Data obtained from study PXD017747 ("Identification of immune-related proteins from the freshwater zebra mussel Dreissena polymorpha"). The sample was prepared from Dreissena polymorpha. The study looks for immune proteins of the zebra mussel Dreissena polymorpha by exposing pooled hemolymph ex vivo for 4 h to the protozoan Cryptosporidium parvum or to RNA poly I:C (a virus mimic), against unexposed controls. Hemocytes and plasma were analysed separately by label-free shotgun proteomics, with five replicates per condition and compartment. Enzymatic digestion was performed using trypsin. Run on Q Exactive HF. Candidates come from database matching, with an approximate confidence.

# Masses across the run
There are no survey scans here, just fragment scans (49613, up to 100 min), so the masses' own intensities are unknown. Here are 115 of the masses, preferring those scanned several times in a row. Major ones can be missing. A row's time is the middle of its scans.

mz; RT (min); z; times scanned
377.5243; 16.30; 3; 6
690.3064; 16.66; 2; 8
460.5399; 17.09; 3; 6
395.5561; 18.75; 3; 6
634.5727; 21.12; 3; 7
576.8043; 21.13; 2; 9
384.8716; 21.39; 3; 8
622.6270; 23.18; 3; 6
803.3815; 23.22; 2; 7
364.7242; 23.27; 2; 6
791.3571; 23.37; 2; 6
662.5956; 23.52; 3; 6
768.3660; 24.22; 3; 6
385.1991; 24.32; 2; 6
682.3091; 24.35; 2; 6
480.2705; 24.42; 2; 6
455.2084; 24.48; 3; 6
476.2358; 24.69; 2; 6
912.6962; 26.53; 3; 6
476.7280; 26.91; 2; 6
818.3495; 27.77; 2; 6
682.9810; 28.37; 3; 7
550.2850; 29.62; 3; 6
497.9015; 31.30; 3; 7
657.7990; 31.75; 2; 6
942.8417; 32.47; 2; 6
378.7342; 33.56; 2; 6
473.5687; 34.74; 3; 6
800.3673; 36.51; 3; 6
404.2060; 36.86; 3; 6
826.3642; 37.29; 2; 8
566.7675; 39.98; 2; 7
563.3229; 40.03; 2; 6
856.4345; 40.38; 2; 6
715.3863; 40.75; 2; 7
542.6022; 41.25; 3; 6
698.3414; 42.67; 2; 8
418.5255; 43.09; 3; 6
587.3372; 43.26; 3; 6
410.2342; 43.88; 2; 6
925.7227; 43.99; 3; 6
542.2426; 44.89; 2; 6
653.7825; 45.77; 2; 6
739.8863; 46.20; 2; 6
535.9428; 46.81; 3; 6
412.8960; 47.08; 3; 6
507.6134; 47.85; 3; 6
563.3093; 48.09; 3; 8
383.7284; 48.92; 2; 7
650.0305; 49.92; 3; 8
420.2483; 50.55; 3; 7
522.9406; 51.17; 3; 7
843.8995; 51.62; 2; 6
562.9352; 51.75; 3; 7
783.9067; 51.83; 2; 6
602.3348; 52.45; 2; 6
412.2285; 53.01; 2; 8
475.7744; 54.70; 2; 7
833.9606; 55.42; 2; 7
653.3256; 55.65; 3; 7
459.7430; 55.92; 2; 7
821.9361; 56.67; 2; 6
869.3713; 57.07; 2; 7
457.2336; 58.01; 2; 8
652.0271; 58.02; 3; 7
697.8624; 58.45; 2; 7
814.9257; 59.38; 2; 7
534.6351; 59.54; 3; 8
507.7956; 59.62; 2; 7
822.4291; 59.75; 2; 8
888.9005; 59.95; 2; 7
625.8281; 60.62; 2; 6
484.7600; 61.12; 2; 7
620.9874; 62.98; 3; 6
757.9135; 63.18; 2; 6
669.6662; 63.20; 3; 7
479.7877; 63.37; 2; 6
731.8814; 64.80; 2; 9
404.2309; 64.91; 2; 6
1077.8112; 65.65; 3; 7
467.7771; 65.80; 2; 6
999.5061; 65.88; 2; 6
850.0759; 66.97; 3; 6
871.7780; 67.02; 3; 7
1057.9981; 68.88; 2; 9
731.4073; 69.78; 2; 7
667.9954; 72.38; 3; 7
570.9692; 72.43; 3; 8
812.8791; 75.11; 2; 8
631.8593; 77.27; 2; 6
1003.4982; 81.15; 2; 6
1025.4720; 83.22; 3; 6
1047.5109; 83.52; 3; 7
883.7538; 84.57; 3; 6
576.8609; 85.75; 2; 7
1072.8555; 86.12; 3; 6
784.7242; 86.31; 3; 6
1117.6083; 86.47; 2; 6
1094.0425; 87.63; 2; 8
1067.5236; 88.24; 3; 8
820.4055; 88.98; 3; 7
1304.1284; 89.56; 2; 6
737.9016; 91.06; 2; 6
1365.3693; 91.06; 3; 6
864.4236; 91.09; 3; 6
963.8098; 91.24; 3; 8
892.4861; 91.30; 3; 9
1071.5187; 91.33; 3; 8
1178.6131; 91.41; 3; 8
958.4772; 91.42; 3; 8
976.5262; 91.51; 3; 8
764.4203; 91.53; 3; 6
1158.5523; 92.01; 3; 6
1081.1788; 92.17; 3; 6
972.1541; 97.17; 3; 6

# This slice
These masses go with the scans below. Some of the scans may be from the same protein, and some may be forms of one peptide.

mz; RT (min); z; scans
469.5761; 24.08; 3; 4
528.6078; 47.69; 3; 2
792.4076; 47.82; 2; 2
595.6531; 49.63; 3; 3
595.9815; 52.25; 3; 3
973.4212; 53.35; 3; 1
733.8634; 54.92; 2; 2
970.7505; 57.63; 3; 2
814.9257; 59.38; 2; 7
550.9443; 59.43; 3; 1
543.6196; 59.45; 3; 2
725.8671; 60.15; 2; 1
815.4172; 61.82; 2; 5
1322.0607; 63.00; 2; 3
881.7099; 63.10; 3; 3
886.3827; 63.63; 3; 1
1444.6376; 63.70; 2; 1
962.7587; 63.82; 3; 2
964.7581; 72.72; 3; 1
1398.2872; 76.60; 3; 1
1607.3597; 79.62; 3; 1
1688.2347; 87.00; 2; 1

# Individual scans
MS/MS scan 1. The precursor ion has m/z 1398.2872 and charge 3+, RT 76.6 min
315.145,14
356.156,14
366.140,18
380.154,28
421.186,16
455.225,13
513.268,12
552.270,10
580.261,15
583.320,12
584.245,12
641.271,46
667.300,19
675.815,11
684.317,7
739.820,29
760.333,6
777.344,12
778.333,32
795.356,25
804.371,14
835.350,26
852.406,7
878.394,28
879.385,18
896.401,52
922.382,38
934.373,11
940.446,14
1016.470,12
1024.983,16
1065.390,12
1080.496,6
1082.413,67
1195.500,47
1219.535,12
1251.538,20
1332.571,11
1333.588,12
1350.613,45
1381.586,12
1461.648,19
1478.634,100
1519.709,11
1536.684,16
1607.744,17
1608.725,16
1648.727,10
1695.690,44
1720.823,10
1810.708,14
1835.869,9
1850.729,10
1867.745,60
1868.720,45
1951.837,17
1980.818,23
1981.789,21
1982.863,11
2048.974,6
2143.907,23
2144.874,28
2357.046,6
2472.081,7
Marked peaks:
y3: 421.186
y4: 584.245
y5: 641.271
y6: 778.333
y7: 835.350
y8: 922.382
y9: 1082.413
y10: 1195.500
y11: 1381.586
y12: 1478.634
y12^2: 739.820
y14: 1695.690
y15: 1810.708
y16: 1867.745
y16^2: 934.373
y17: 1980.818
y18: 2143.907
y29^2: 1648.727
b2: 315.145
b4: 580.261
b5: 667.300
b6: 795.356
b7: 896.401
b9: 1080.496
b11: 1251.538
b12: 1350.613
b12^2: 675.815
b13: 1536.684
b14: 1607.744
b14^2: 804.371
b15: 1720.823
b16: 1835.869
b18: 2048.974
b18^2: 1024.983
y9-17: 1065.390
y16-17: 1850.729
b6-18: 777.344
b7-18: 878.394
b7-17: 879.385
b12-17: 1333.588
b13-17^2: 760.333
b15-17^2: 852.406
b18-17^2: 1016.470
a4: 552.270
int PSGN: 356.156
int PSGNV: 455.225
Candidate sequences:
#1 WQQHSQTPSGNVWALDNVYLGDGC(cam)PWLC(cam)SGHGYC(cam)NK selected as M+1 [0.99]
Protein: Reelin (DPMN_131701, A0A9D4FR46)

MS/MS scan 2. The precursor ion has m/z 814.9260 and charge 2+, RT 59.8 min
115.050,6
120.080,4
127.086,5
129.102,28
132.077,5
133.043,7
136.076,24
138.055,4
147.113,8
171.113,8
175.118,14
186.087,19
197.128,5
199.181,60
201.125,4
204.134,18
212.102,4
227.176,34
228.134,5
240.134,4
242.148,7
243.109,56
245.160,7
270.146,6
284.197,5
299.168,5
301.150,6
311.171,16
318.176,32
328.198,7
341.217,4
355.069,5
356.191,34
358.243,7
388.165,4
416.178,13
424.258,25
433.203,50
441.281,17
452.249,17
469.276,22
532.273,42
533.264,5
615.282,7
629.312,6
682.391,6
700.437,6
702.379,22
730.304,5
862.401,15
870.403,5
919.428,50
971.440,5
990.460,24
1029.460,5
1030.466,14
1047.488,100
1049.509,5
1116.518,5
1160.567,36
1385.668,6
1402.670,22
Marked peaks:
y1: 147.113
y2: 204.134
y3: 318.176
y4: 433.203
y5: 532.273
y7: 702.379
y8: 862.401
y9: 919.428
y10: 990.460
y11: 1047.488
y12: 1160.567
y15: 1402.670
b2: 227.176
b3: 284.197
b4: 341.217
b5: 469.276
y1-18: 129.102
y3-17: 301.150
y4-17: 416.178
y11-18: 1029.460
y11-17: 1030.466
b5-17: 452.249
a2: 199.181
a5: 441.281
int GG: 115.050
int LG: 171.113
int GQ: 186.087
int LGG: 228.134
int QL: 242.148
int GGQ: 243.109
int GQL: 299.168
int LGGQ: 356.191
int GC(cam)GL: 388.165
imm C(cam): 133.043
Candidate sequences:
#1 ILGGQLGAGC(cam)GLVDNGK [0.99]
Protein: Reelin (DPMN_131701, A0A9D4FR46)

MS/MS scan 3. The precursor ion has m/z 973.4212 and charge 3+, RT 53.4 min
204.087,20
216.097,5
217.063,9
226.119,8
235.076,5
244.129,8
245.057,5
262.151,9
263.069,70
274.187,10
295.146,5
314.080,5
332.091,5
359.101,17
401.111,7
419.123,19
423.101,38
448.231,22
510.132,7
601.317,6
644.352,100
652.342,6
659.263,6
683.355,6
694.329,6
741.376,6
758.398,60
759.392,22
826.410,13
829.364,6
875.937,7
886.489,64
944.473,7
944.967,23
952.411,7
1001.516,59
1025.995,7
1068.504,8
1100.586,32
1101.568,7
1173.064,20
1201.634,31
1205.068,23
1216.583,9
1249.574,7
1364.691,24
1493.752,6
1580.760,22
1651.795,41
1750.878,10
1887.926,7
Marked peaks:
y2: 262.151
y3: 448.231
y5: 644.352
y6: 758.398
y7: 886.489
y8: 1001.516
y9: 1100.586
y10: 1201.634
y10^2: 601.317
y11: 1364.691
y12: 1493.752
y13: 1580.760
y14: 1651.795
y14^2: 826.410
y15: 1750.878
y15^2: 875.937
y16: 1887.926
y16^2: 944.473
y17^2: 1025.995
y20^2: 1205.068
b2: 263.069
b3: 423.101
b4: 510.132
y20-64^2: 1173.064
b2-18: 245.057
b3-64: 359.101
a2: 235.076
int DK: 244.129
int PNM(ox)YH: 659.263
Candidate sequences:
#1 M(ox)DC(cam)SPNM(ox)YHVASEYTVDKNPVWSR [0.99]
Protein: a variant or close relative of Reelin (DPMN_131701, A0A9D4FR46)

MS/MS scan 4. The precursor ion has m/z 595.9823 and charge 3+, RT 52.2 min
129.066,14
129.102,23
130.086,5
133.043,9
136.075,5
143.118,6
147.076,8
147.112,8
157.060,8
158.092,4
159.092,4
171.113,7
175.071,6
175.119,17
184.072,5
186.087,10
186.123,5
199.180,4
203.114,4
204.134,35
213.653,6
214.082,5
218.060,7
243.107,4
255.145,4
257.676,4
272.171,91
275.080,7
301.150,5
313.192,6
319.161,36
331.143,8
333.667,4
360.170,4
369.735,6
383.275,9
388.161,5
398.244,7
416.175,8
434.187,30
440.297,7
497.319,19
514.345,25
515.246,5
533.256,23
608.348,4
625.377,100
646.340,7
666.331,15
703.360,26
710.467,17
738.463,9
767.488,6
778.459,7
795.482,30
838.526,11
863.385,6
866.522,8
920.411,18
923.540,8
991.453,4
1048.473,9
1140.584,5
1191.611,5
Marked peaks:
y1: 147.112
y2: 204.134
y3: 319.161
y4: 434.187
y5: 533.256
y6: 646.340
y7: 703.360
y8: 863.385
y9: 920.411
y10: 991.453
y11: 1048.473
b3: 383.275
b4: 440.297
b5: 497.319
b6: 625.377
b6^2: 313.192
b7: 738.463
b7^2: 369.735
b8: 795.482
b8^2: 398.244
b9: 866.522
b10: 923.540
b12: 1140.584
y1-18: 129.102
y1-17: 130.086
y2-18: 186.123
y3-18: 301.150
y4-18: 416.175
y5-18: 515.246
b6-17: 608.348
b8-17: 778.459
a7: 710.467
a8: 767.488
a9: 838.526
int GA: 129.066
int LG-28: 143.118
int GQ-28: 158.092
int LG: 171.113
int GQ: 186.087
int GC(cam): 218.060
int GGQ: 243.107
int GC(cam)G: 275.080
int C(cam)GL: 331.143
int GC(cam)GL: 388.161
imm C(cam): 133.043
Candidate sequences:
#1 RILGGQLGAGC(cam)GLVDN(deam)GK [0.99]
Protein: Reelin (DPMN_131701, A0A9D4FR46)

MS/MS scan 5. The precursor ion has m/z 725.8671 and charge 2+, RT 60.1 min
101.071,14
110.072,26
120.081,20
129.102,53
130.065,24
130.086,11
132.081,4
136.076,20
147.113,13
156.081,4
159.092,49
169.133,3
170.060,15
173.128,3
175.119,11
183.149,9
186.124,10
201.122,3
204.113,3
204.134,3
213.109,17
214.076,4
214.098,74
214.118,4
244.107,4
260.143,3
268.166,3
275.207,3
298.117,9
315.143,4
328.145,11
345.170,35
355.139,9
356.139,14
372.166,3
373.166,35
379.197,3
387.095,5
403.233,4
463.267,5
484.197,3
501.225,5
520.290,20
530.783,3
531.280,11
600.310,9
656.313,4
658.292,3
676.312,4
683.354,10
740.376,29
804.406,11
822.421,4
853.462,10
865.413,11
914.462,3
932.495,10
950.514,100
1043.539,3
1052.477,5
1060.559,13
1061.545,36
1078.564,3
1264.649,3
Marked peaks:
y1: 147.113
y2: 275.207
y4: 463.267
y5: 520.290
y6: 683.354
y7: 740.376
y8: 853.462
y9: 950.514
y10: 1078.564
y11: 1264.649
b2: 373.166
b3: 501.225
y1-18: 129.102
y1-17: 130.086
y10-17: 1061.545
y10-17^2: 531.280
b3-17: 484.197
a2: 345.170
int MK: 260.143
int PLG: 268.166
int WQ: 315.143
imm Q: 101.071
imm Y: 136.076
imm W: 159.092
Candidate sequences:
#1 WWQPLGYGGMKK [0.99]
Protein: Reelin (DPMN_131701, A0A9D4FR46)

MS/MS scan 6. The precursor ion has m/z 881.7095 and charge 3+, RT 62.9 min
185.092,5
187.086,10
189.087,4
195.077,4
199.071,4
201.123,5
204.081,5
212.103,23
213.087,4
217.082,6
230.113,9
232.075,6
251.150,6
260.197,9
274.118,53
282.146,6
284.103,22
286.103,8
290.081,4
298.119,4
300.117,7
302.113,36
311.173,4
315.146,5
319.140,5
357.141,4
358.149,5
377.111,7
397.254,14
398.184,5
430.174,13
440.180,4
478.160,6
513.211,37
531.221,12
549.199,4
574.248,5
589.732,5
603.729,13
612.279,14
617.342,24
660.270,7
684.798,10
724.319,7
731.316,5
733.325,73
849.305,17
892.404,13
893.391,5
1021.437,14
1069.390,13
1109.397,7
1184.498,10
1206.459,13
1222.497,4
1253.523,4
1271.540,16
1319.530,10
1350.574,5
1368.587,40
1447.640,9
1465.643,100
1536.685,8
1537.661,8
Marked peaks:
y2: 260.197
y3: 397.254
y5: 617.342
y7: 892.404
y8: 1021.437
y9: 1184.498
y10: 1271.540
y11: 1368.587
y11^2: 684.798
y12: 1465.643
y12^2: 733.325
y13: 1536.685
b2: 302.113
b3: 430.174
b4: 531.221
y10-18: 1253.523
y11-18: 1350.574
y12-18: 1447.640
y12-18^2: 724.319
b2-18: 284.103
b4-18: 513.211
b5-18: 612.279
a2: 274.118
int PS: 185.092
int TS: 189.087
int SE-18: 199.071
int TV: 201.123
int C(cam)A-28: 204.081
int QT-18: 212.103
int SE: 217.082
int QT: 230.113
int C(cam)A: 232.075
int HL: 251.150
int PPS: 282.146
int EC(cam): 290.081
int WQ: 315.146
int GYH: 358.149
int SEC(cam): 377.111
int TSEC(cam): 478.160
int PPSYE: 574.248
Candidate sequences:
#1 DWQTVTSEC(cam)APPSYEC(cam)DGYHLK [0.99]
Protein: Reelin (DPMN_131701, A0A9D4FR46)

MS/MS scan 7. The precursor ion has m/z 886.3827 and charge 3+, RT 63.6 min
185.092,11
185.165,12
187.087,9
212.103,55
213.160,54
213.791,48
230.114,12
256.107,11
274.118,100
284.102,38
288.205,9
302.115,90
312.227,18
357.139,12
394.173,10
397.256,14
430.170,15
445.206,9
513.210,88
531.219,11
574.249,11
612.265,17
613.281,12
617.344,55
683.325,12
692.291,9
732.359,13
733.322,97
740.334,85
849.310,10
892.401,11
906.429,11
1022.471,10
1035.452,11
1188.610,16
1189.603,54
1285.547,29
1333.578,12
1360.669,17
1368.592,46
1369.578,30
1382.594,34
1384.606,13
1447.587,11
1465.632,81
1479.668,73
Against scan 6, the neutral mass is about 14.02 Da heavier. Shared peaks include scan 6's b2, b3, b4, y3 and y5. Shifted by that mass: that scan's y7 to 906.429, y8 to 1035.452, y10 to 1285.547, y11 to 1382.594, y12 to 1479.668.
Marked peaks:
y3: 397.256
y5: 617.344
y6: 732.359
y7: 906.429
y8: 1035.452
y10: 1285.547
y11: 1382.594
y12: 1479.668
y12^2: 740.334
b2: 302.115
b3: 430.170
b4: 531.219
b2-18: 284.102
b4-18: 513.210
a2: 274.118
int PS: 185.092
int QT-18: 212.103
int QT: 230.114
int PPSY: 445.206
int PPSYE: 574.249
Candidate sequences:
#1 DWQTVTSEC(cam)APPSYEC(pam)DGYHLK [0.90]
Protein: Reelin (DPMN_131701, A0A9D4FR46)

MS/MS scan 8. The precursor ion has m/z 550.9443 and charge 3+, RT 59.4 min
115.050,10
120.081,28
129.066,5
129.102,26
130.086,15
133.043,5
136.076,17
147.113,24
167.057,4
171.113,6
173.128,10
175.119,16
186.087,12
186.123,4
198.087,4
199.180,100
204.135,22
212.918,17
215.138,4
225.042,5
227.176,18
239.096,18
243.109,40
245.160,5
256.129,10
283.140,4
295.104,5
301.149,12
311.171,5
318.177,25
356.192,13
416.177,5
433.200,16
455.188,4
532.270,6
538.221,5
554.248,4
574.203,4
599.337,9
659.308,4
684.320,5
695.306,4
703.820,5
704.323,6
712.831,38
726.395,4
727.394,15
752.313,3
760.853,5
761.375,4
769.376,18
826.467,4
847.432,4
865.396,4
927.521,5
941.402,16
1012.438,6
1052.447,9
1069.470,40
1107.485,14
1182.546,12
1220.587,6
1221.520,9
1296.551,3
Relative to scan 2, this peptide measures about 21.97 Da heavier. Recurring here: that scan's b2, y1, y2 and y3. Moved by the same mass: that scan's y4 to 455.188, y5 to 554.248, y9 to 941.402, y10 to 1012.438, y11 to 1069.470.
Marked peaks:
y1: 147.113
y2: 204.135
y3: 318.177
y4: 455.188
y5: 554.248
y9: 941.402
y10: 1012.438
y11: 1069.470
y12: 1182.546
y14^2: 684.320
y15^2: 712.831
y16^2: 769.376
b2: 227.176
y1-18: 129.102
y1-17: 130.086
y2-18: 186.123
y3-17: 301.149
y11-17: 1052.447
y15-18^2: 703.820
y15-17^2: 704.323
y16-17^2: 760.853
a2: 199.180
int GG: 115.050
int GA: 129.066
int LG: 171.113
int GQ: 186.087
int GGQ: 243.109
int LGGQ: 356.192
imm C(cam): 133.043
Candidate sequences:
#1 ILGGQLGAGC(cam)GLVDNGK + a sodium ion in place of a proton (+21.982 Da) (site open) [0.90]
Protein: Reelin (DPMN_131701, A0A9D4FR46)

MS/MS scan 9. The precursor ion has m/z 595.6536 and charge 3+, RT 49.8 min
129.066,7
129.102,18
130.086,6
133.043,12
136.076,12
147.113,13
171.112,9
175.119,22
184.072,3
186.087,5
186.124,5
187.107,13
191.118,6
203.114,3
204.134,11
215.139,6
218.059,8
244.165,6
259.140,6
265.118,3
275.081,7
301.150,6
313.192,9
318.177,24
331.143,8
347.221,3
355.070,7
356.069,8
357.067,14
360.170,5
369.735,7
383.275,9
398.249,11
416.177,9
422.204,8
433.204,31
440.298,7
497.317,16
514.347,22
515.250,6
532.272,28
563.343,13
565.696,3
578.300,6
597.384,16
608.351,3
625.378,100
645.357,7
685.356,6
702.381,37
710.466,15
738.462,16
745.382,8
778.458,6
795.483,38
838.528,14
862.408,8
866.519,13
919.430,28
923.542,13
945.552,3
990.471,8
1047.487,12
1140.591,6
Relative to scan 4, the neutral mass is about 0.99 Da lighter. Shared peaks include that scan's b7^2, b8, b8^2, b9, b10, b12, y1 and y2. Shifted by that mass: that scan's y3 to 318.177, y4 to 433.204, y5 to 532.272, y6 to 645.357, y7 to 702.381.
Marked peaks:
y1: 147.113
y2: 204.134
y3: 318.177
y4: 433.204
y5: 532.272
y6: 645.357
y7: 702.381
y8: 862.408
y9: 919.430
y10: 990.471
y11: 1047.487
b3: 383.275
b4: 440.298
b5: 497.317
b6: 625.378
b6^2: 313.192
b7: 738.462
b7^2: 369.735
b8: 795.483
b8^2: 398.249
b9: 866.519
b10: 923.542
b12: 1140.591
y1-18: 129.102
y1-17: 130.086
y2-18: 186.124
y2-17: 187.107
y3-17: 301.150
y4-17: 416.177
y5-17: 515.250
y7-17: 685.356
b6-17: 608.351
b8-17: 778.458
a6: 597.384
a7: 710.466
a9: 838.528
int GA: 129.066
int LG: 171.112
int GQ: 186.087
int GC(cam): 218.059
int GC(cam)G: 275.081
int C(cam)GL: 331.143
imm C(cam): 133.043
Candidate sequences:
#1 RILGGQLGAGC(cam)GLVDNGK [0.99]
Protein: Reelin (DPMN_131701, A0A9D4FR46)

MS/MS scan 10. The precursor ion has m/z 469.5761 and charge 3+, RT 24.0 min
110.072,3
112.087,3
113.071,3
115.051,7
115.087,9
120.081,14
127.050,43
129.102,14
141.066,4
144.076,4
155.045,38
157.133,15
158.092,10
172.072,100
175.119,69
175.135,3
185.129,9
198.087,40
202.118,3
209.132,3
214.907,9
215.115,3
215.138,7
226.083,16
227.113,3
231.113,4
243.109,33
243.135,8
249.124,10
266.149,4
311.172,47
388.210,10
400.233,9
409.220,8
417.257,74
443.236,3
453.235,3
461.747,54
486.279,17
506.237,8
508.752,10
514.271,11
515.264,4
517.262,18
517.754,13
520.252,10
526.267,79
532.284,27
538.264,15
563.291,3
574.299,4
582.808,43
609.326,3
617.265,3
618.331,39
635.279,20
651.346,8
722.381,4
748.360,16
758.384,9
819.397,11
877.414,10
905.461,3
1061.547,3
Marked peaks:
y1: 175.119
y4: 417.257
y4^2: 209.132
y5: 532.284
y7^2: 388.210
y8^2: 461.747
y9^2: 526.267
y10^2: 582.808
y11^2: 618.331
b2: 172.072
b3: 243.109
y1-17: 158.092
y4-17: 400.233
y7-17: 758.384
y8-17: 905.461
y8-17^2: 453.235
y9-18^2: 517.262
y9-17^2: 517.754
y10-17^2: 574.299
y11-18^2: 609.326
b2-17: 155.045
b3-17: 226.083
a2: 144.076
a3: 215.115
int GG: 115.051
int AL-28: 157.133
int AL: 185.129
int LE-28: 215.138
int LE: 243.135
int FSRN(deam): 506.237
int EFSR: 520.252
imm R-17: 112.087
imm F: 120.081
Candidate sequences:
#1 GNALEFSRN(deam)GGKR [0.99]
Protein: Reelin (DPMN_131701, A0A9D4FR46)

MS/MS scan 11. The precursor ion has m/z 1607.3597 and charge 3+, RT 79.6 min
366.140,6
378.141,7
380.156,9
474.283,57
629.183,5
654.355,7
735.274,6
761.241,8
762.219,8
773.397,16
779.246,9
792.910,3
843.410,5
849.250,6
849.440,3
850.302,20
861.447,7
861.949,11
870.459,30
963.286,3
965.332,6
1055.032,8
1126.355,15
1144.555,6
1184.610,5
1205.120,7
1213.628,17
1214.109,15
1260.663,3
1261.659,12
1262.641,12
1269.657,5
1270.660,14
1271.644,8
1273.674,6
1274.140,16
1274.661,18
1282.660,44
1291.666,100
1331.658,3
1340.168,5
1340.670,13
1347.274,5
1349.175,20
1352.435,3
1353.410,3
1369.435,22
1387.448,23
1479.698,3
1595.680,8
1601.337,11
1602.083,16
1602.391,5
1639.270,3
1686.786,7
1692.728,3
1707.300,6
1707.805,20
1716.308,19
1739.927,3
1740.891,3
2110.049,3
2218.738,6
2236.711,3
Marked peaks:
y3: 474.283
y6: 773.397
y10^2: 654.355
y13: 1739.927
y13^2: 870.459
y21^2: 1291.666
y22^2: 1349.175
y28^2: 1716.308
b7: 779.246
b12: 1387.448
b19: 2236.711
y13-18^2: 861.447
y13-17^2: 861.949
y21-18^2: 1282.660
y22-18^2: 1340.168
y22-17^2: 1340.670
y28-18^2: 1707.300
y28-17^2: 1707.805
b7-18: 761.241
b7-17: 762.219
b8-17: 849.250
b9-17: 963.286
b10-17: 1126.355
b12-18: 1369.435
b19-18: 2218.738
int PFC(cam)QSD: 735.274
Candidate sequences:
#1 QGAC(cam)SC(cam)DSNYEDPFC(cam)QSDDPTPYGIVDRFEQLHRPSDLWR selected as M+2 [0.60]
#2 another sequence or form [0.40]
Protein: Reelin (DPMN_131701, A0A9D4FR46), if the peptide is right

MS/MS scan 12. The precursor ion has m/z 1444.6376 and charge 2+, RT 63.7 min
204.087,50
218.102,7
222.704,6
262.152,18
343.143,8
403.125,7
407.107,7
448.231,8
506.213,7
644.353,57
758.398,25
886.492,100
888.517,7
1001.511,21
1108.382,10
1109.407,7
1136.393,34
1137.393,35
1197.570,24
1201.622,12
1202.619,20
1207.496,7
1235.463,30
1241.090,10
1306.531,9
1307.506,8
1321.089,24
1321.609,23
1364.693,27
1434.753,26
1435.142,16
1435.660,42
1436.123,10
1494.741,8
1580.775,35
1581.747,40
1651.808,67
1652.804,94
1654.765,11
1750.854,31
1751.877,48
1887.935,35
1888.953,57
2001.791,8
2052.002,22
Marked peaks:
y2: 262.152
y3: 448.231
y5: 644.353
y6: 758.398
y7: 886.492
y8: 1001.511
y10: 1201.622
y11: 1364.693
y13: 1580.775
y14: 1651.808
y15: 1750.854
y16: 1887.935
b3: 407.107
b9: 1136.393
b10: 1235.463
p-17^2: 1435.142
int PNM: 343.143
b9 isotope: 1137.393
y10 isotope: 1202.619
y14 isotope: 1652.804
y16 isotope: 1888.953
Candidate sequences:
#1 MDC(cam)SPNMYHVASEYTVDKNPVWSR selected as M+2 [0.85]
#2 MDC(cam)SPN(deam)MYHVASEYTVDKNPVWSR selected as M+1 [0.15]
The extra dalton could be deamidation or an isotope peak.
Protein: a variant or close relative of Reelin (DPMN_131701, A0A9D4FR46)

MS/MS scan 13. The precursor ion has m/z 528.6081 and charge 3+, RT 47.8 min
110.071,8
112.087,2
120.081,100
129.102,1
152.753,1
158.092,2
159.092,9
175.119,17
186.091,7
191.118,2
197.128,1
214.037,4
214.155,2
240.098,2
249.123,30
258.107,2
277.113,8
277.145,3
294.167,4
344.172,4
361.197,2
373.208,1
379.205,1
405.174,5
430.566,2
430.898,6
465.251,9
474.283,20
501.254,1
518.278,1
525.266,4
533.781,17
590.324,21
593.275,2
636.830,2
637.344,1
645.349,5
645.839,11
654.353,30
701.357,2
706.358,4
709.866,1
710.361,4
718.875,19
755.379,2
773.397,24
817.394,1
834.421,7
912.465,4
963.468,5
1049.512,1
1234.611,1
Marked peaks:
y1: 175.119
y2: 361.197
y3: 474.283
y6: 773.397
y7^2: 465.251
y8^2: 533.781
y9^2: 590.324
y10^2: 654.353
y11^2: 718.875
b3: 405.174
y1-17: 158.092
y2-17: 344.172
y6-18: 755.379
y7-17: 912.465
y8-17^2: 525.266
y10-18^2: 645.349
y10-17^2: 645.839
y11-18^2: 709.866
y11-17^2: 710.361
a2: 249.123
int EQ-18: 240.098
int EQ: 258.107
int HR: 294.167
imm H: 110.071
imm R-17: 112.087
imm F: 120.081
imm W: 159.092
Candidate sequences:
#1 FEQLHRPSDLWR [0.99]
Protein: Reelin (DPMN_131701, A0A9D4FR46)

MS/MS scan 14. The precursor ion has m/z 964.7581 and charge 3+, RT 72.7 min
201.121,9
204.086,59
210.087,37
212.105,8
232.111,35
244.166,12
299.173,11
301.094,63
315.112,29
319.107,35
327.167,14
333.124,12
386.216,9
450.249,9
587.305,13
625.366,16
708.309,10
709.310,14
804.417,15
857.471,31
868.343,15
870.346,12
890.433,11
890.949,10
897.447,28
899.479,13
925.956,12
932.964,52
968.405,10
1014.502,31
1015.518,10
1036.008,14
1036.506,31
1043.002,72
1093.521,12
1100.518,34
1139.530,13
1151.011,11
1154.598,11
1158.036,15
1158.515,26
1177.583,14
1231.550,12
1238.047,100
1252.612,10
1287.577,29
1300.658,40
Marked peaks:
y7: 857.471
y13^2: 804.417
y15^2: 897.447
y16^2: 932.964
y17^2: 1014.502
y18^2: 1043.002
y19^2: 1100.518
y20^2: 1158.036
y21^2: 1238.047
y22^2: 1287.577
b3: 319.107
b3-18: 301.094
Candidate sequences:
#1 GTC(cam)VC(cam)DDGYAGEYC(cam)VASR(me)PLPMMLR [0.30]
#2 another sequence or form [0.70]
Protein: Reelin (DPMN_131701, A0A9D4FR46), if the peptide is right

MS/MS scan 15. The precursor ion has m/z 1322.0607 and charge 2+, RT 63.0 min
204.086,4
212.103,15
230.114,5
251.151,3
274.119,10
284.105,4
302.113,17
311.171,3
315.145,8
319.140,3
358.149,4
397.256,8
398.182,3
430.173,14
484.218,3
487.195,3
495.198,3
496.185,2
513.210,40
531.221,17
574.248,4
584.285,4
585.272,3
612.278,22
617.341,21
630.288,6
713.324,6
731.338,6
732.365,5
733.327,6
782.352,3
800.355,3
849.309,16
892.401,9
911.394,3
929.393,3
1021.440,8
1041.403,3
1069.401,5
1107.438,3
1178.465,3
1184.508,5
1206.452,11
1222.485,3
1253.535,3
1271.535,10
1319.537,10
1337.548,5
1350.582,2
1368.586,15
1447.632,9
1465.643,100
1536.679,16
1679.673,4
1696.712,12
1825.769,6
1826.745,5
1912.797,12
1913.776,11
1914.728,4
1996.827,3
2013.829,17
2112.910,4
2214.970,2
Same neutral mass as scan 6, in a different charge state and at about the same time. Shared peaks include that scan's y7, y8, y9, y10, y11, y12, y12^2 and y13.
Marked peaks:
y3: 397.256
y5: 617.341
y6: 732.365
y7: 892.401
y8: 1021.440
y9: 1184.508
y10: 1271.535
y11: 1368.586
y12: 1465.643
y12^2: 733.327
y13: 1536.679
y14: 1696.712
y15: 1825.769
y16: 1912.797
y17: 2013.829
y18: 2112.910
b2: 302.113
b3: 430.173
b4: 531.221
b5: 630.288
b6: 731.338
b9: 1107.438
b10: 1178.465
y10-18: 1253.535
y11-18: 1350.582
y12-18: 1447.632
y14-17: 1679.673
y17-17: 1996.827
b2-18: 284.105
b4-18: 513.210
b5-18: 612.278
b6-18: 713.324
b7-18: 800.355
b8-18: 929.393
a2: 274.119
int QT-18: 212.103
int QT: 230.114
int HL: 251.151
int WQ: 315.145
int GYH: 358.149
int PPSYE: 574.248
Candidate sequences:
#1 DWQTVTSEC(cam)APPSYEC(cam)DGYHLK [0.99]
Protein: Reelin (DPMN_131701, A0A9D4FR46)

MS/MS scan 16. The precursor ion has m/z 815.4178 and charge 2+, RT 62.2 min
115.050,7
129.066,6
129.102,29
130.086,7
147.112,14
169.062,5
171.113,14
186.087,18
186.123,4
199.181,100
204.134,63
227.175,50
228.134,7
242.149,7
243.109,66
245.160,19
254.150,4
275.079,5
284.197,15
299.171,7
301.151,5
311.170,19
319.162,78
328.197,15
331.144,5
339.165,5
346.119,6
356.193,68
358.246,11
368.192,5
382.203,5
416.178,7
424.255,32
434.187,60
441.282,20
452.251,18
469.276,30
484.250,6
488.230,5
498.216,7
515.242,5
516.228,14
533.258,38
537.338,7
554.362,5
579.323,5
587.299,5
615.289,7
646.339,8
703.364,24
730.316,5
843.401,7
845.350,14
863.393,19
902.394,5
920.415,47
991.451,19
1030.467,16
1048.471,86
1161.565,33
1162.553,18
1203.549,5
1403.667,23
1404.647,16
Relative to scan 2, this peptide measures about 0.98 Da heavier. Recurring here: that scan's b2, b3, b5, y1 and y2. Moved by the same mass: that scan's y3 to 319.162, y4 to 434.187, y5 to 533.258, y7 to 703.364, y8 to 863.393.
Marked peaks:
y1: 147.112
y2: 204.134
y3: 319.162
y4: 434.187
y5: 533.258
y6: 646.339
y7: 703.364
y8: 863.393
y9: 920.415
y10: 991.451
y11: 1048.471
y12: 1161.565
y15: 1403.667
b2: 227.175
b3: 284.197
b5: 469.276
y1-18: 129.102
y1-17: 130.086
y2-18: 186.123
y3-18: 301.151
y4-18: 416.178
y5-18: 515.242
y5-17: 516.228
y9-18: 902.394
y11-18: 1030.467
b5-17: 452.251
a2: 199.181
a5: 441.282
int GG: 115.050
int GA: 129.066
int LG: 171.113
int GQ: 186.087
int LGG: 228.134
int QL: 242.149
int GGQ: 243.109
int GC(cam)G: 275.079
int GQL: 299.171
int C(cam)GL: 331.144
int GAGC(cam): 346.119
int LGGQ: 356.193
Candidate sequences:
#1 ILGGQLGAGC(cam)GLVDN(deam)GK [0.99]
Protein: Reelin (DPMN_131701, A0A9D4FR46)

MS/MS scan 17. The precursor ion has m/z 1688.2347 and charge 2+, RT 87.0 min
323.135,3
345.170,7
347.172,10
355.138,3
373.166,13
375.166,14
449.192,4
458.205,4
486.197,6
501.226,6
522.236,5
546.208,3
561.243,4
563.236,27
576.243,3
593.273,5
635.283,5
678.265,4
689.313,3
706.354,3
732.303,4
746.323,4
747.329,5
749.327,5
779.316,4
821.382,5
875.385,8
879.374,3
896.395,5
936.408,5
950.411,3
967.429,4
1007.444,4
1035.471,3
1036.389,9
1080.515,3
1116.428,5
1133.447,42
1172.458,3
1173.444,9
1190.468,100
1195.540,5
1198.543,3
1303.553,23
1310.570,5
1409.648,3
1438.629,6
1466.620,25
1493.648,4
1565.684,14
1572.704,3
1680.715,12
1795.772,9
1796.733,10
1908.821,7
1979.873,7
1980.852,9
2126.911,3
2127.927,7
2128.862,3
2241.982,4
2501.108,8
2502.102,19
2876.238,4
Marked peaks:
y3: 449.192
y4: 563.236
y5: 678.265
y6: 779.316
y8: 1036.389
y9: 1133.447
y10: 1190.468
y11: 1303.553
y12: 1466.620
y13: 1565.684
y14: 1680.715
y16: 1908.821
y17: 1979.873
y18: 2126.911
y21: 2501.108
b2: 373.166
b3: 501.226
b7: 875.385
y4-17: 546.208
y9-17: 1116.428
y10-18: 1172.458
y10-17: 1173.444
y26-17^2: 1493.648
a2: 345.170
int PYN: 375.166
int PYNF: 522.236
int PYNFA: 593.273
int PGGYPY: 635.283
int PYNFAL: 706.354
y18 isotope: 2127.927
y21 isotope: 2502.102
Candidate sequences:
#1 WWQPGGYPYNFALDDVYIGPPC(cam)TDNC(cam)NR [0.99]
Protein: Reelin (DPMN_131701, A0A9D4FR46)

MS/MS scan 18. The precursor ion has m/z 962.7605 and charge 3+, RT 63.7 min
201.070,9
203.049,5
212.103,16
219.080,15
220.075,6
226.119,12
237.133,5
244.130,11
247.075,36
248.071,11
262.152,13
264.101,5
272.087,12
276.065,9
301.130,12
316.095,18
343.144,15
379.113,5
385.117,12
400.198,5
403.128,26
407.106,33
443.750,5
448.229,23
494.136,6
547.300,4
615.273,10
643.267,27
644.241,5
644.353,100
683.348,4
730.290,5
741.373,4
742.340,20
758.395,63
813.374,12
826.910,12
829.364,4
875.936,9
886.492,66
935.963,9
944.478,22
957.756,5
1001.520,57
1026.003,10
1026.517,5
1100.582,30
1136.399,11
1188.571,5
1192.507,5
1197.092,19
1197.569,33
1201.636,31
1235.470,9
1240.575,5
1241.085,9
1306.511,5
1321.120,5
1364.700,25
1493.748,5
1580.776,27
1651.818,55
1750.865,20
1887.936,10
Against scan 3, the neutral mass is about 31.98 Da lighter. Shared peaks include that scan's y12, y13, y14, y15, y15^2, y16, y16^2 and y17^2.
Marked peaks:
y2: 262.152
y3: 448.229
y4: 547.300
y5: 644.353
y6: 758.395
y7: 886.492
y7^2: 443.750
y8: 1001.520
y9: 1100.582
y10: 1201.636
y11: 1364.700
y12: 1493.748
y13: 1580.776
y14: 1651.818
y15: 1750.865
y15^2: 875.936
y16: 1887.936
y16^2: 944.478
y17^2: 1026.003
y20^2: 1197.092
y21^2: 1240.575
b2: 247.075
b3: 407.106
b4: 494.136
b9: 1136.399
b10: 1235.470
b11: 1306.511
y6-17: 741.373
y16-17^2: 935.963
y20-17^2: 1188.571
a2: 219.080
a3: 379.113
int PN: 212.103
int C(cam)S-28: 220.075
int HV: 237.133
int DK: 244.130
int C(cam)S: 248.071
int DC(cam): 276.065
int YH: 301.130
int PNM: 343.144
int YHV: 400.198
int PNMYH: 643.267
int PNMYHV: 742.340
y21^2 isotope: 1241.085
Candidate sequences:
#1 MDC(cam)SPNMYHVASEYTVDKNPVWSR [0.99]
Protein: a variant or close relative of Reelin (DPMN_131701, A0A9D4FR46)

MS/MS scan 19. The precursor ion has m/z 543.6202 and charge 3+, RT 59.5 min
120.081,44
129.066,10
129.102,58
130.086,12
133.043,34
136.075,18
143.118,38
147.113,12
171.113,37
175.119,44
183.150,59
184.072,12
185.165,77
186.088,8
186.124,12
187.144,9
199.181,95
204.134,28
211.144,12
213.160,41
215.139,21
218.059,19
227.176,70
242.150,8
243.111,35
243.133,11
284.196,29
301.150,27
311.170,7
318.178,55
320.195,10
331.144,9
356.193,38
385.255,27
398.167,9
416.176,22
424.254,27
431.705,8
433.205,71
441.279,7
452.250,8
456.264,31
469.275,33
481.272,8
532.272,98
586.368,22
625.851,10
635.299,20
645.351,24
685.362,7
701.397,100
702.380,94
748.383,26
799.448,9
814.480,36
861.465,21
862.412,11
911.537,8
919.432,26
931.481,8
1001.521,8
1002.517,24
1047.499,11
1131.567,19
Same neutral mass as scan 2, at another charge and at about the same time. The peaks in common include that scan's y2, y3, y4, y5, y7, y8, y9 and y11.
Marked peaks:
y1: 147.113
y2: 204.134
y3: 318.178
y4: 433.205
y5: 532.272
y6: 645.351
y7: 702.380
y8: 862.412
y8^2: 431.705
y9: 919.432
y11: 1047.499
b2: 227.176
b3: 284.196
b5: 469.275
y1-18: 129.102
y1-17: 130.086
y2-18: 186.124
y3-17: 301.150
y4-17: 416.176
y7-17: 685.362
b5-17: 452.250
a2: 199.181
a5: 441.279
int GA: 129.066
int LG-28: 143.118
int LG: 171.113
int LV-28: 185.165
int GQ: 186.088
int LV: 213.160
int GC(cam): 218.059
int QL: 242.150
int GGQ: 243.111
int C(cam)GL: 331.144
int LGGQ: 356.193
imm C(cam): 133.043
Candidate sequences:
#1 ILGGQLGAGC(cam)GLVDNGK [0.99]
Protein: Reelin (DPMN_131701, A0A9D4FR46)

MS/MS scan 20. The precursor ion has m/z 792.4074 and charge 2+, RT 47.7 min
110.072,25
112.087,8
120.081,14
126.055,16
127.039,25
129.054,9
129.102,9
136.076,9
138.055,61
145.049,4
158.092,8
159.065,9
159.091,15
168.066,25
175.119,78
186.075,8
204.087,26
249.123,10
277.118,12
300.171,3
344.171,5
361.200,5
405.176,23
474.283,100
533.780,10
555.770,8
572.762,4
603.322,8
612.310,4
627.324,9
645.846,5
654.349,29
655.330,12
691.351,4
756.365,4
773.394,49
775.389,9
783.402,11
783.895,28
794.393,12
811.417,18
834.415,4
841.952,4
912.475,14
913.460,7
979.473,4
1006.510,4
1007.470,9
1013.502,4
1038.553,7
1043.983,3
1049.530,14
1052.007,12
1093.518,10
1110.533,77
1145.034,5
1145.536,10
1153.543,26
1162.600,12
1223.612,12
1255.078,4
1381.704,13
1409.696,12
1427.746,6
Same neutral mass as scan 13, in a different charge state and at about the same time. The peaks in common include scan 13's b3, y1, y2, y3, y6, y8^2 and y10^2.
Marked peaks:
y1: 175.119
y2: 361.200
y3: 474.283
y6: 773.394
y8^2: 533.780
y10^2: 654.349
b2: 277.118
b3: 405.176
b6: 811.417
b9: 1110.533
b9^2: 555.770
b10: 1223.612
b10^2: 612.310
b11: 1409.696
y1-17: 158.092
y2-17: 344.171
y6-17: 756.365
y7-17: 912.475
y8-17: 1049.530
y9-17: 1162.600
y10-17^2: 645.846
b6-17: 794.393
b9-17: 1093.518
a2: 249.123
a11: 1381.704
p-18^2: 783.402
p-17^2: 783.895
int LW: 300.171
imm H: 110.072
imm R-17: 112.087
imm F: 120.081
imm W: 159.091
Candidate sequences:
#1 FEQLHRPSDLWR [0.99]
Protein: Reelin (DPMN_131701, A0A9D4FR46)

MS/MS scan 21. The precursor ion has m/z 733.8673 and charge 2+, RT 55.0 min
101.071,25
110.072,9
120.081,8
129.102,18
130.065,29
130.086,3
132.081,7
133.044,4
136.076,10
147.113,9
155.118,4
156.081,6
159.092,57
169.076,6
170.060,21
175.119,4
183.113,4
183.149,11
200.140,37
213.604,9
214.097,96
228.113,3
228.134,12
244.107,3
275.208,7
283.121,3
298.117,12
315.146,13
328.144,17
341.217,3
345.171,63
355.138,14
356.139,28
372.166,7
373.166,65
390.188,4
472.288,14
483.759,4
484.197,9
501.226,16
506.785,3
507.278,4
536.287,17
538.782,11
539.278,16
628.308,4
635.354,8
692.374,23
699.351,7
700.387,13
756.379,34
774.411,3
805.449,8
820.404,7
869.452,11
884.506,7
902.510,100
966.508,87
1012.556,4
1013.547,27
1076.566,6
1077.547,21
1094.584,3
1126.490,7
Relative to scan 5, this peptide measures about 16.00 Da heavier. Recurring here: scan 5's b2, b3, y1 and y2. Moved by the same mass: that scan's y5 to 536.287, y6 to 699.351, y7 to 756.379, y8 to 869.452, y9 to 966.508.
Marked peaks:
y1: 147.113
y2: 275.208
y5: 536.287
y6: 699.351
y7: 756.379
y8: 869.452
y9: 966.508
y9^2: 483.759
b2: 373.166
b3: 501.226
y1-18: 129.102
y1-17: 130.086
y5-64: 472.288
y6-64: 635.354
y7-64: 692.374
y9-64: 902.510
y10-17: 1077.547
y10-17^2: 539.278
b3-17: 484.197
a2: 345.171
imm Q: 101.071
imm Y: 136.076
imm W: 159.092
Candidate sequences:
#1 WWQPLGYGGM(ox)KK [0.99]
Protein: Reelin (DPMN_131701, A0A9D4FR46)

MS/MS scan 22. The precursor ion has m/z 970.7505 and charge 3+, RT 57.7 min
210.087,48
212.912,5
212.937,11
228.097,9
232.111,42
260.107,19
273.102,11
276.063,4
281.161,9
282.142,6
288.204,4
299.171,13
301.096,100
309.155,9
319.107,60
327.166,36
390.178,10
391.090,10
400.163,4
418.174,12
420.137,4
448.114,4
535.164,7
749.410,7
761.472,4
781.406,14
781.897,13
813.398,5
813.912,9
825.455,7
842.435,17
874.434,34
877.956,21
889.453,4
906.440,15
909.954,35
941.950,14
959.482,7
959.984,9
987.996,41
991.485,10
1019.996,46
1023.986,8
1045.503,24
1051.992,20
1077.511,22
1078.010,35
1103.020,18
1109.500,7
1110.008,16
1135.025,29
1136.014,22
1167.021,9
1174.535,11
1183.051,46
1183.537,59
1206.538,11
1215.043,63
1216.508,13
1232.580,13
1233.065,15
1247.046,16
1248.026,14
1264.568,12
Marked peaks:
y2: 288.204
y7: 889.453
y13^2: 813.398
y15^2: 906.440
y16^2: 941.950
y18^2: 1051.992
y19^2: 1109.500
y20^2: 1167.021
y21^2: 1247.046
b3: 319.107
b4: 418.174
y15-64^2: 874.434
y16-64^2: 909.954
y18-64^2: 1019.996
y19-64^2: 1077.511
y20-64^2: 1135.025
b3-18: 301.096
b4-18: 400.163
a4: 390.178
int C(cam)DD: 391.090
int C(cam)VC(cam): 420.137
int C(cam)DDG: 448.114
int C(cam)VC(cam)D: 535.164
y19-64^2 isotope: 1078.010
y19^2 isotope: 1110.008
Candidate sequences:
#1 GTC(cam)VC(cam)DDGYAGEYC(cam)VASRPLPM(ox)M(ox)LR [0.90]
Protein: Reelin (DPMN_131701, A0A9D4FR46)

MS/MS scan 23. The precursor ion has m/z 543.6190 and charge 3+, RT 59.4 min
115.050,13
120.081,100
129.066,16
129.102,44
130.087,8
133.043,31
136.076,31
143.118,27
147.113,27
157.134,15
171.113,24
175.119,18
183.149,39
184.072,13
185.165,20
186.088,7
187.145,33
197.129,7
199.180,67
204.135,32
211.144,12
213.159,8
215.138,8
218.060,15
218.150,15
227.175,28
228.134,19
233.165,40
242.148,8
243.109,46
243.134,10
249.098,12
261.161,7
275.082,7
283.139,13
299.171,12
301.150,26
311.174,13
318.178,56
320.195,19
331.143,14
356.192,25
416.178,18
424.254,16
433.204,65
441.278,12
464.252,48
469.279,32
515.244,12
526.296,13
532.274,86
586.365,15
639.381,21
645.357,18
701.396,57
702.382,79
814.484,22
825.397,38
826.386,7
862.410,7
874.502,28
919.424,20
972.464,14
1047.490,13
Same neutral mass as scan 2, at another charge and at about the same time. The peaks in common include scan 2's y2, y3, y4, y5, y7, y8, y9 and y11.
Marked peaks:
y1: 147.113
y2: 204.135
y3: 318.178
y4: 433.204
y5: 532.274
y6: 645.357
y7: 702.382
y8: 862.410
y9: 919.424
y11: 1047.490
b2: 227.175
b5: 469.279
b7: 639.381
y1-18: 129.102
y1-17: 130.087
y3-17: 301.150
y4-17: 416.178
y5-17: 515.244
y10-18: 972.464
a2: 199.180
int GAG: 186.088
int LGG: 228.134
int LGA: 242.148
int GGQ: 243.109
int GC(cam)G: 275.082
int GQL: 299.171
int C(cam)GL: 331.143
int LGGQ: 356.192
imm C(cam): 133.043
Candidate sequences:
#1 ILGGQLGAGC(cam)GLVDNGK [0.99]
Protein: Reelin (DPMN_131701, A0A9D4FR46)

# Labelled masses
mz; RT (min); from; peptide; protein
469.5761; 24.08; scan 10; GNALEFSRN(deam)GGKR; Reelin (A0A9D4FR46)
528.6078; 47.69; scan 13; FEQLHRPSDLWR; Reelin (A0A9D4FR46)
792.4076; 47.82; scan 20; FEQLHRPSDLWR; Reelin (A0A9D4FR46)
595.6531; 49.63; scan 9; RILGGQLGAGC(cam)GLVDNGK; Reelin (A0A9D4FR46)
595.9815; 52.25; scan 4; RILGGQLGAGC(cam)GLVDN(deam)GK; Reelin (A0A9D4FR46)
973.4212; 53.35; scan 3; M(ox)DC(cam)SPNM(ox)YHVASEYTVDKNPVWSR; a variant or close relative of Reelin (A0A9D4FR46)
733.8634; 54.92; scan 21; WWQPLGYGGM(ox)KK; Reelin (A0A9D4FR46)
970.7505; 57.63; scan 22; GTC(cam)VC(cam)DDGYAGEYC(cam)VASRPLPM(ox)M(ox)LR; Reelin (A0A9D4FR46)
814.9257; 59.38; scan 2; ILGGQLGAGC(cam)GLVDNGK; Reelin (A0A9D4FR46)
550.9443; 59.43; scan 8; ILGGQLGAGC(cam)GLVDNGK with a sodium ion in place of a proton (+21.982 Da); the site is not settled; Reelin (A0A9D4FR46)
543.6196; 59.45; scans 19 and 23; ILGGQLGAGC(cam)GLVDNGK; Reelin (A0A9D4FR46)
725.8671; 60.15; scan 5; WWQPLGYGGMKK; Reelin (A0A9D4FR46)
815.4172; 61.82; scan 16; ILGGQLGAGC(cam)GLVDN(deam)GK; Reelin (A0A9D4FR46)
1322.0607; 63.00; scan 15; DWQTVTSEC(cam)APPSYEC(cam)DGYHLK; Reelin (A0A9D4FR46)
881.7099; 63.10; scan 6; DWQTVTSEC(cam)APPSYEC(cam)DGYHLK; Reelin (A0A9D4FR46)
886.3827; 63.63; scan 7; DWQTVTSEC(cam)APPSYEC(pam)DGYHLK; Reelin (A0A9D4FR46)
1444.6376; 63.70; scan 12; MDC(cam)SPNMYHVASEYTVDKNPVWSR selected as M+2; a variant or close relative of Reelin (A0A9D4FR46)
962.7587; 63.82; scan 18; MDC(cam)SPNMYHVASEYTVDKNPVWSR; a variant or close relative of Reelin (A0A9D4FR46)
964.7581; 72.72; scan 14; GTC(cam)VC(cam)DDGYAGEYC(cam)VASR(me)PLPMMLR (only a guess); Reelin (A0A9D4FR46), if the peptide is right
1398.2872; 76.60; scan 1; WQQHSQTPSGNVWALDNVYLGDGC(cam)PWLC(cam)SGHGYC(cam)NK selected as M+1; Reelin (A0A9D4FR46)
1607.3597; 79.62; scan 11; QGAC(cam)SC(cam)DSNYEDPFC(cam)QSDDPTPYGIVDRFEQLHRPSDLWR selected as M+2 (uncertain); Reelin (A0A9D4FR46), if the peptide is right
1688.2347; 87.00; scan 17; WWQPGGYPYNFALDDVYIGPPC(cam)TDNC(cam)NR; Reelin (A0A9D4FR46)

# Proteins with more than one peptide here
- Scans 1, 2, 3, 4, 5, 6, 7, 8, 9, 10, 12, 13, 15, 16, 17, 18, 19, 20, 21, 22 and 23: 10 peptides of Reelin (DPMN_131701, A0A9D4FR46) or of its close relatives. Scans 11 and 14 may belong here too.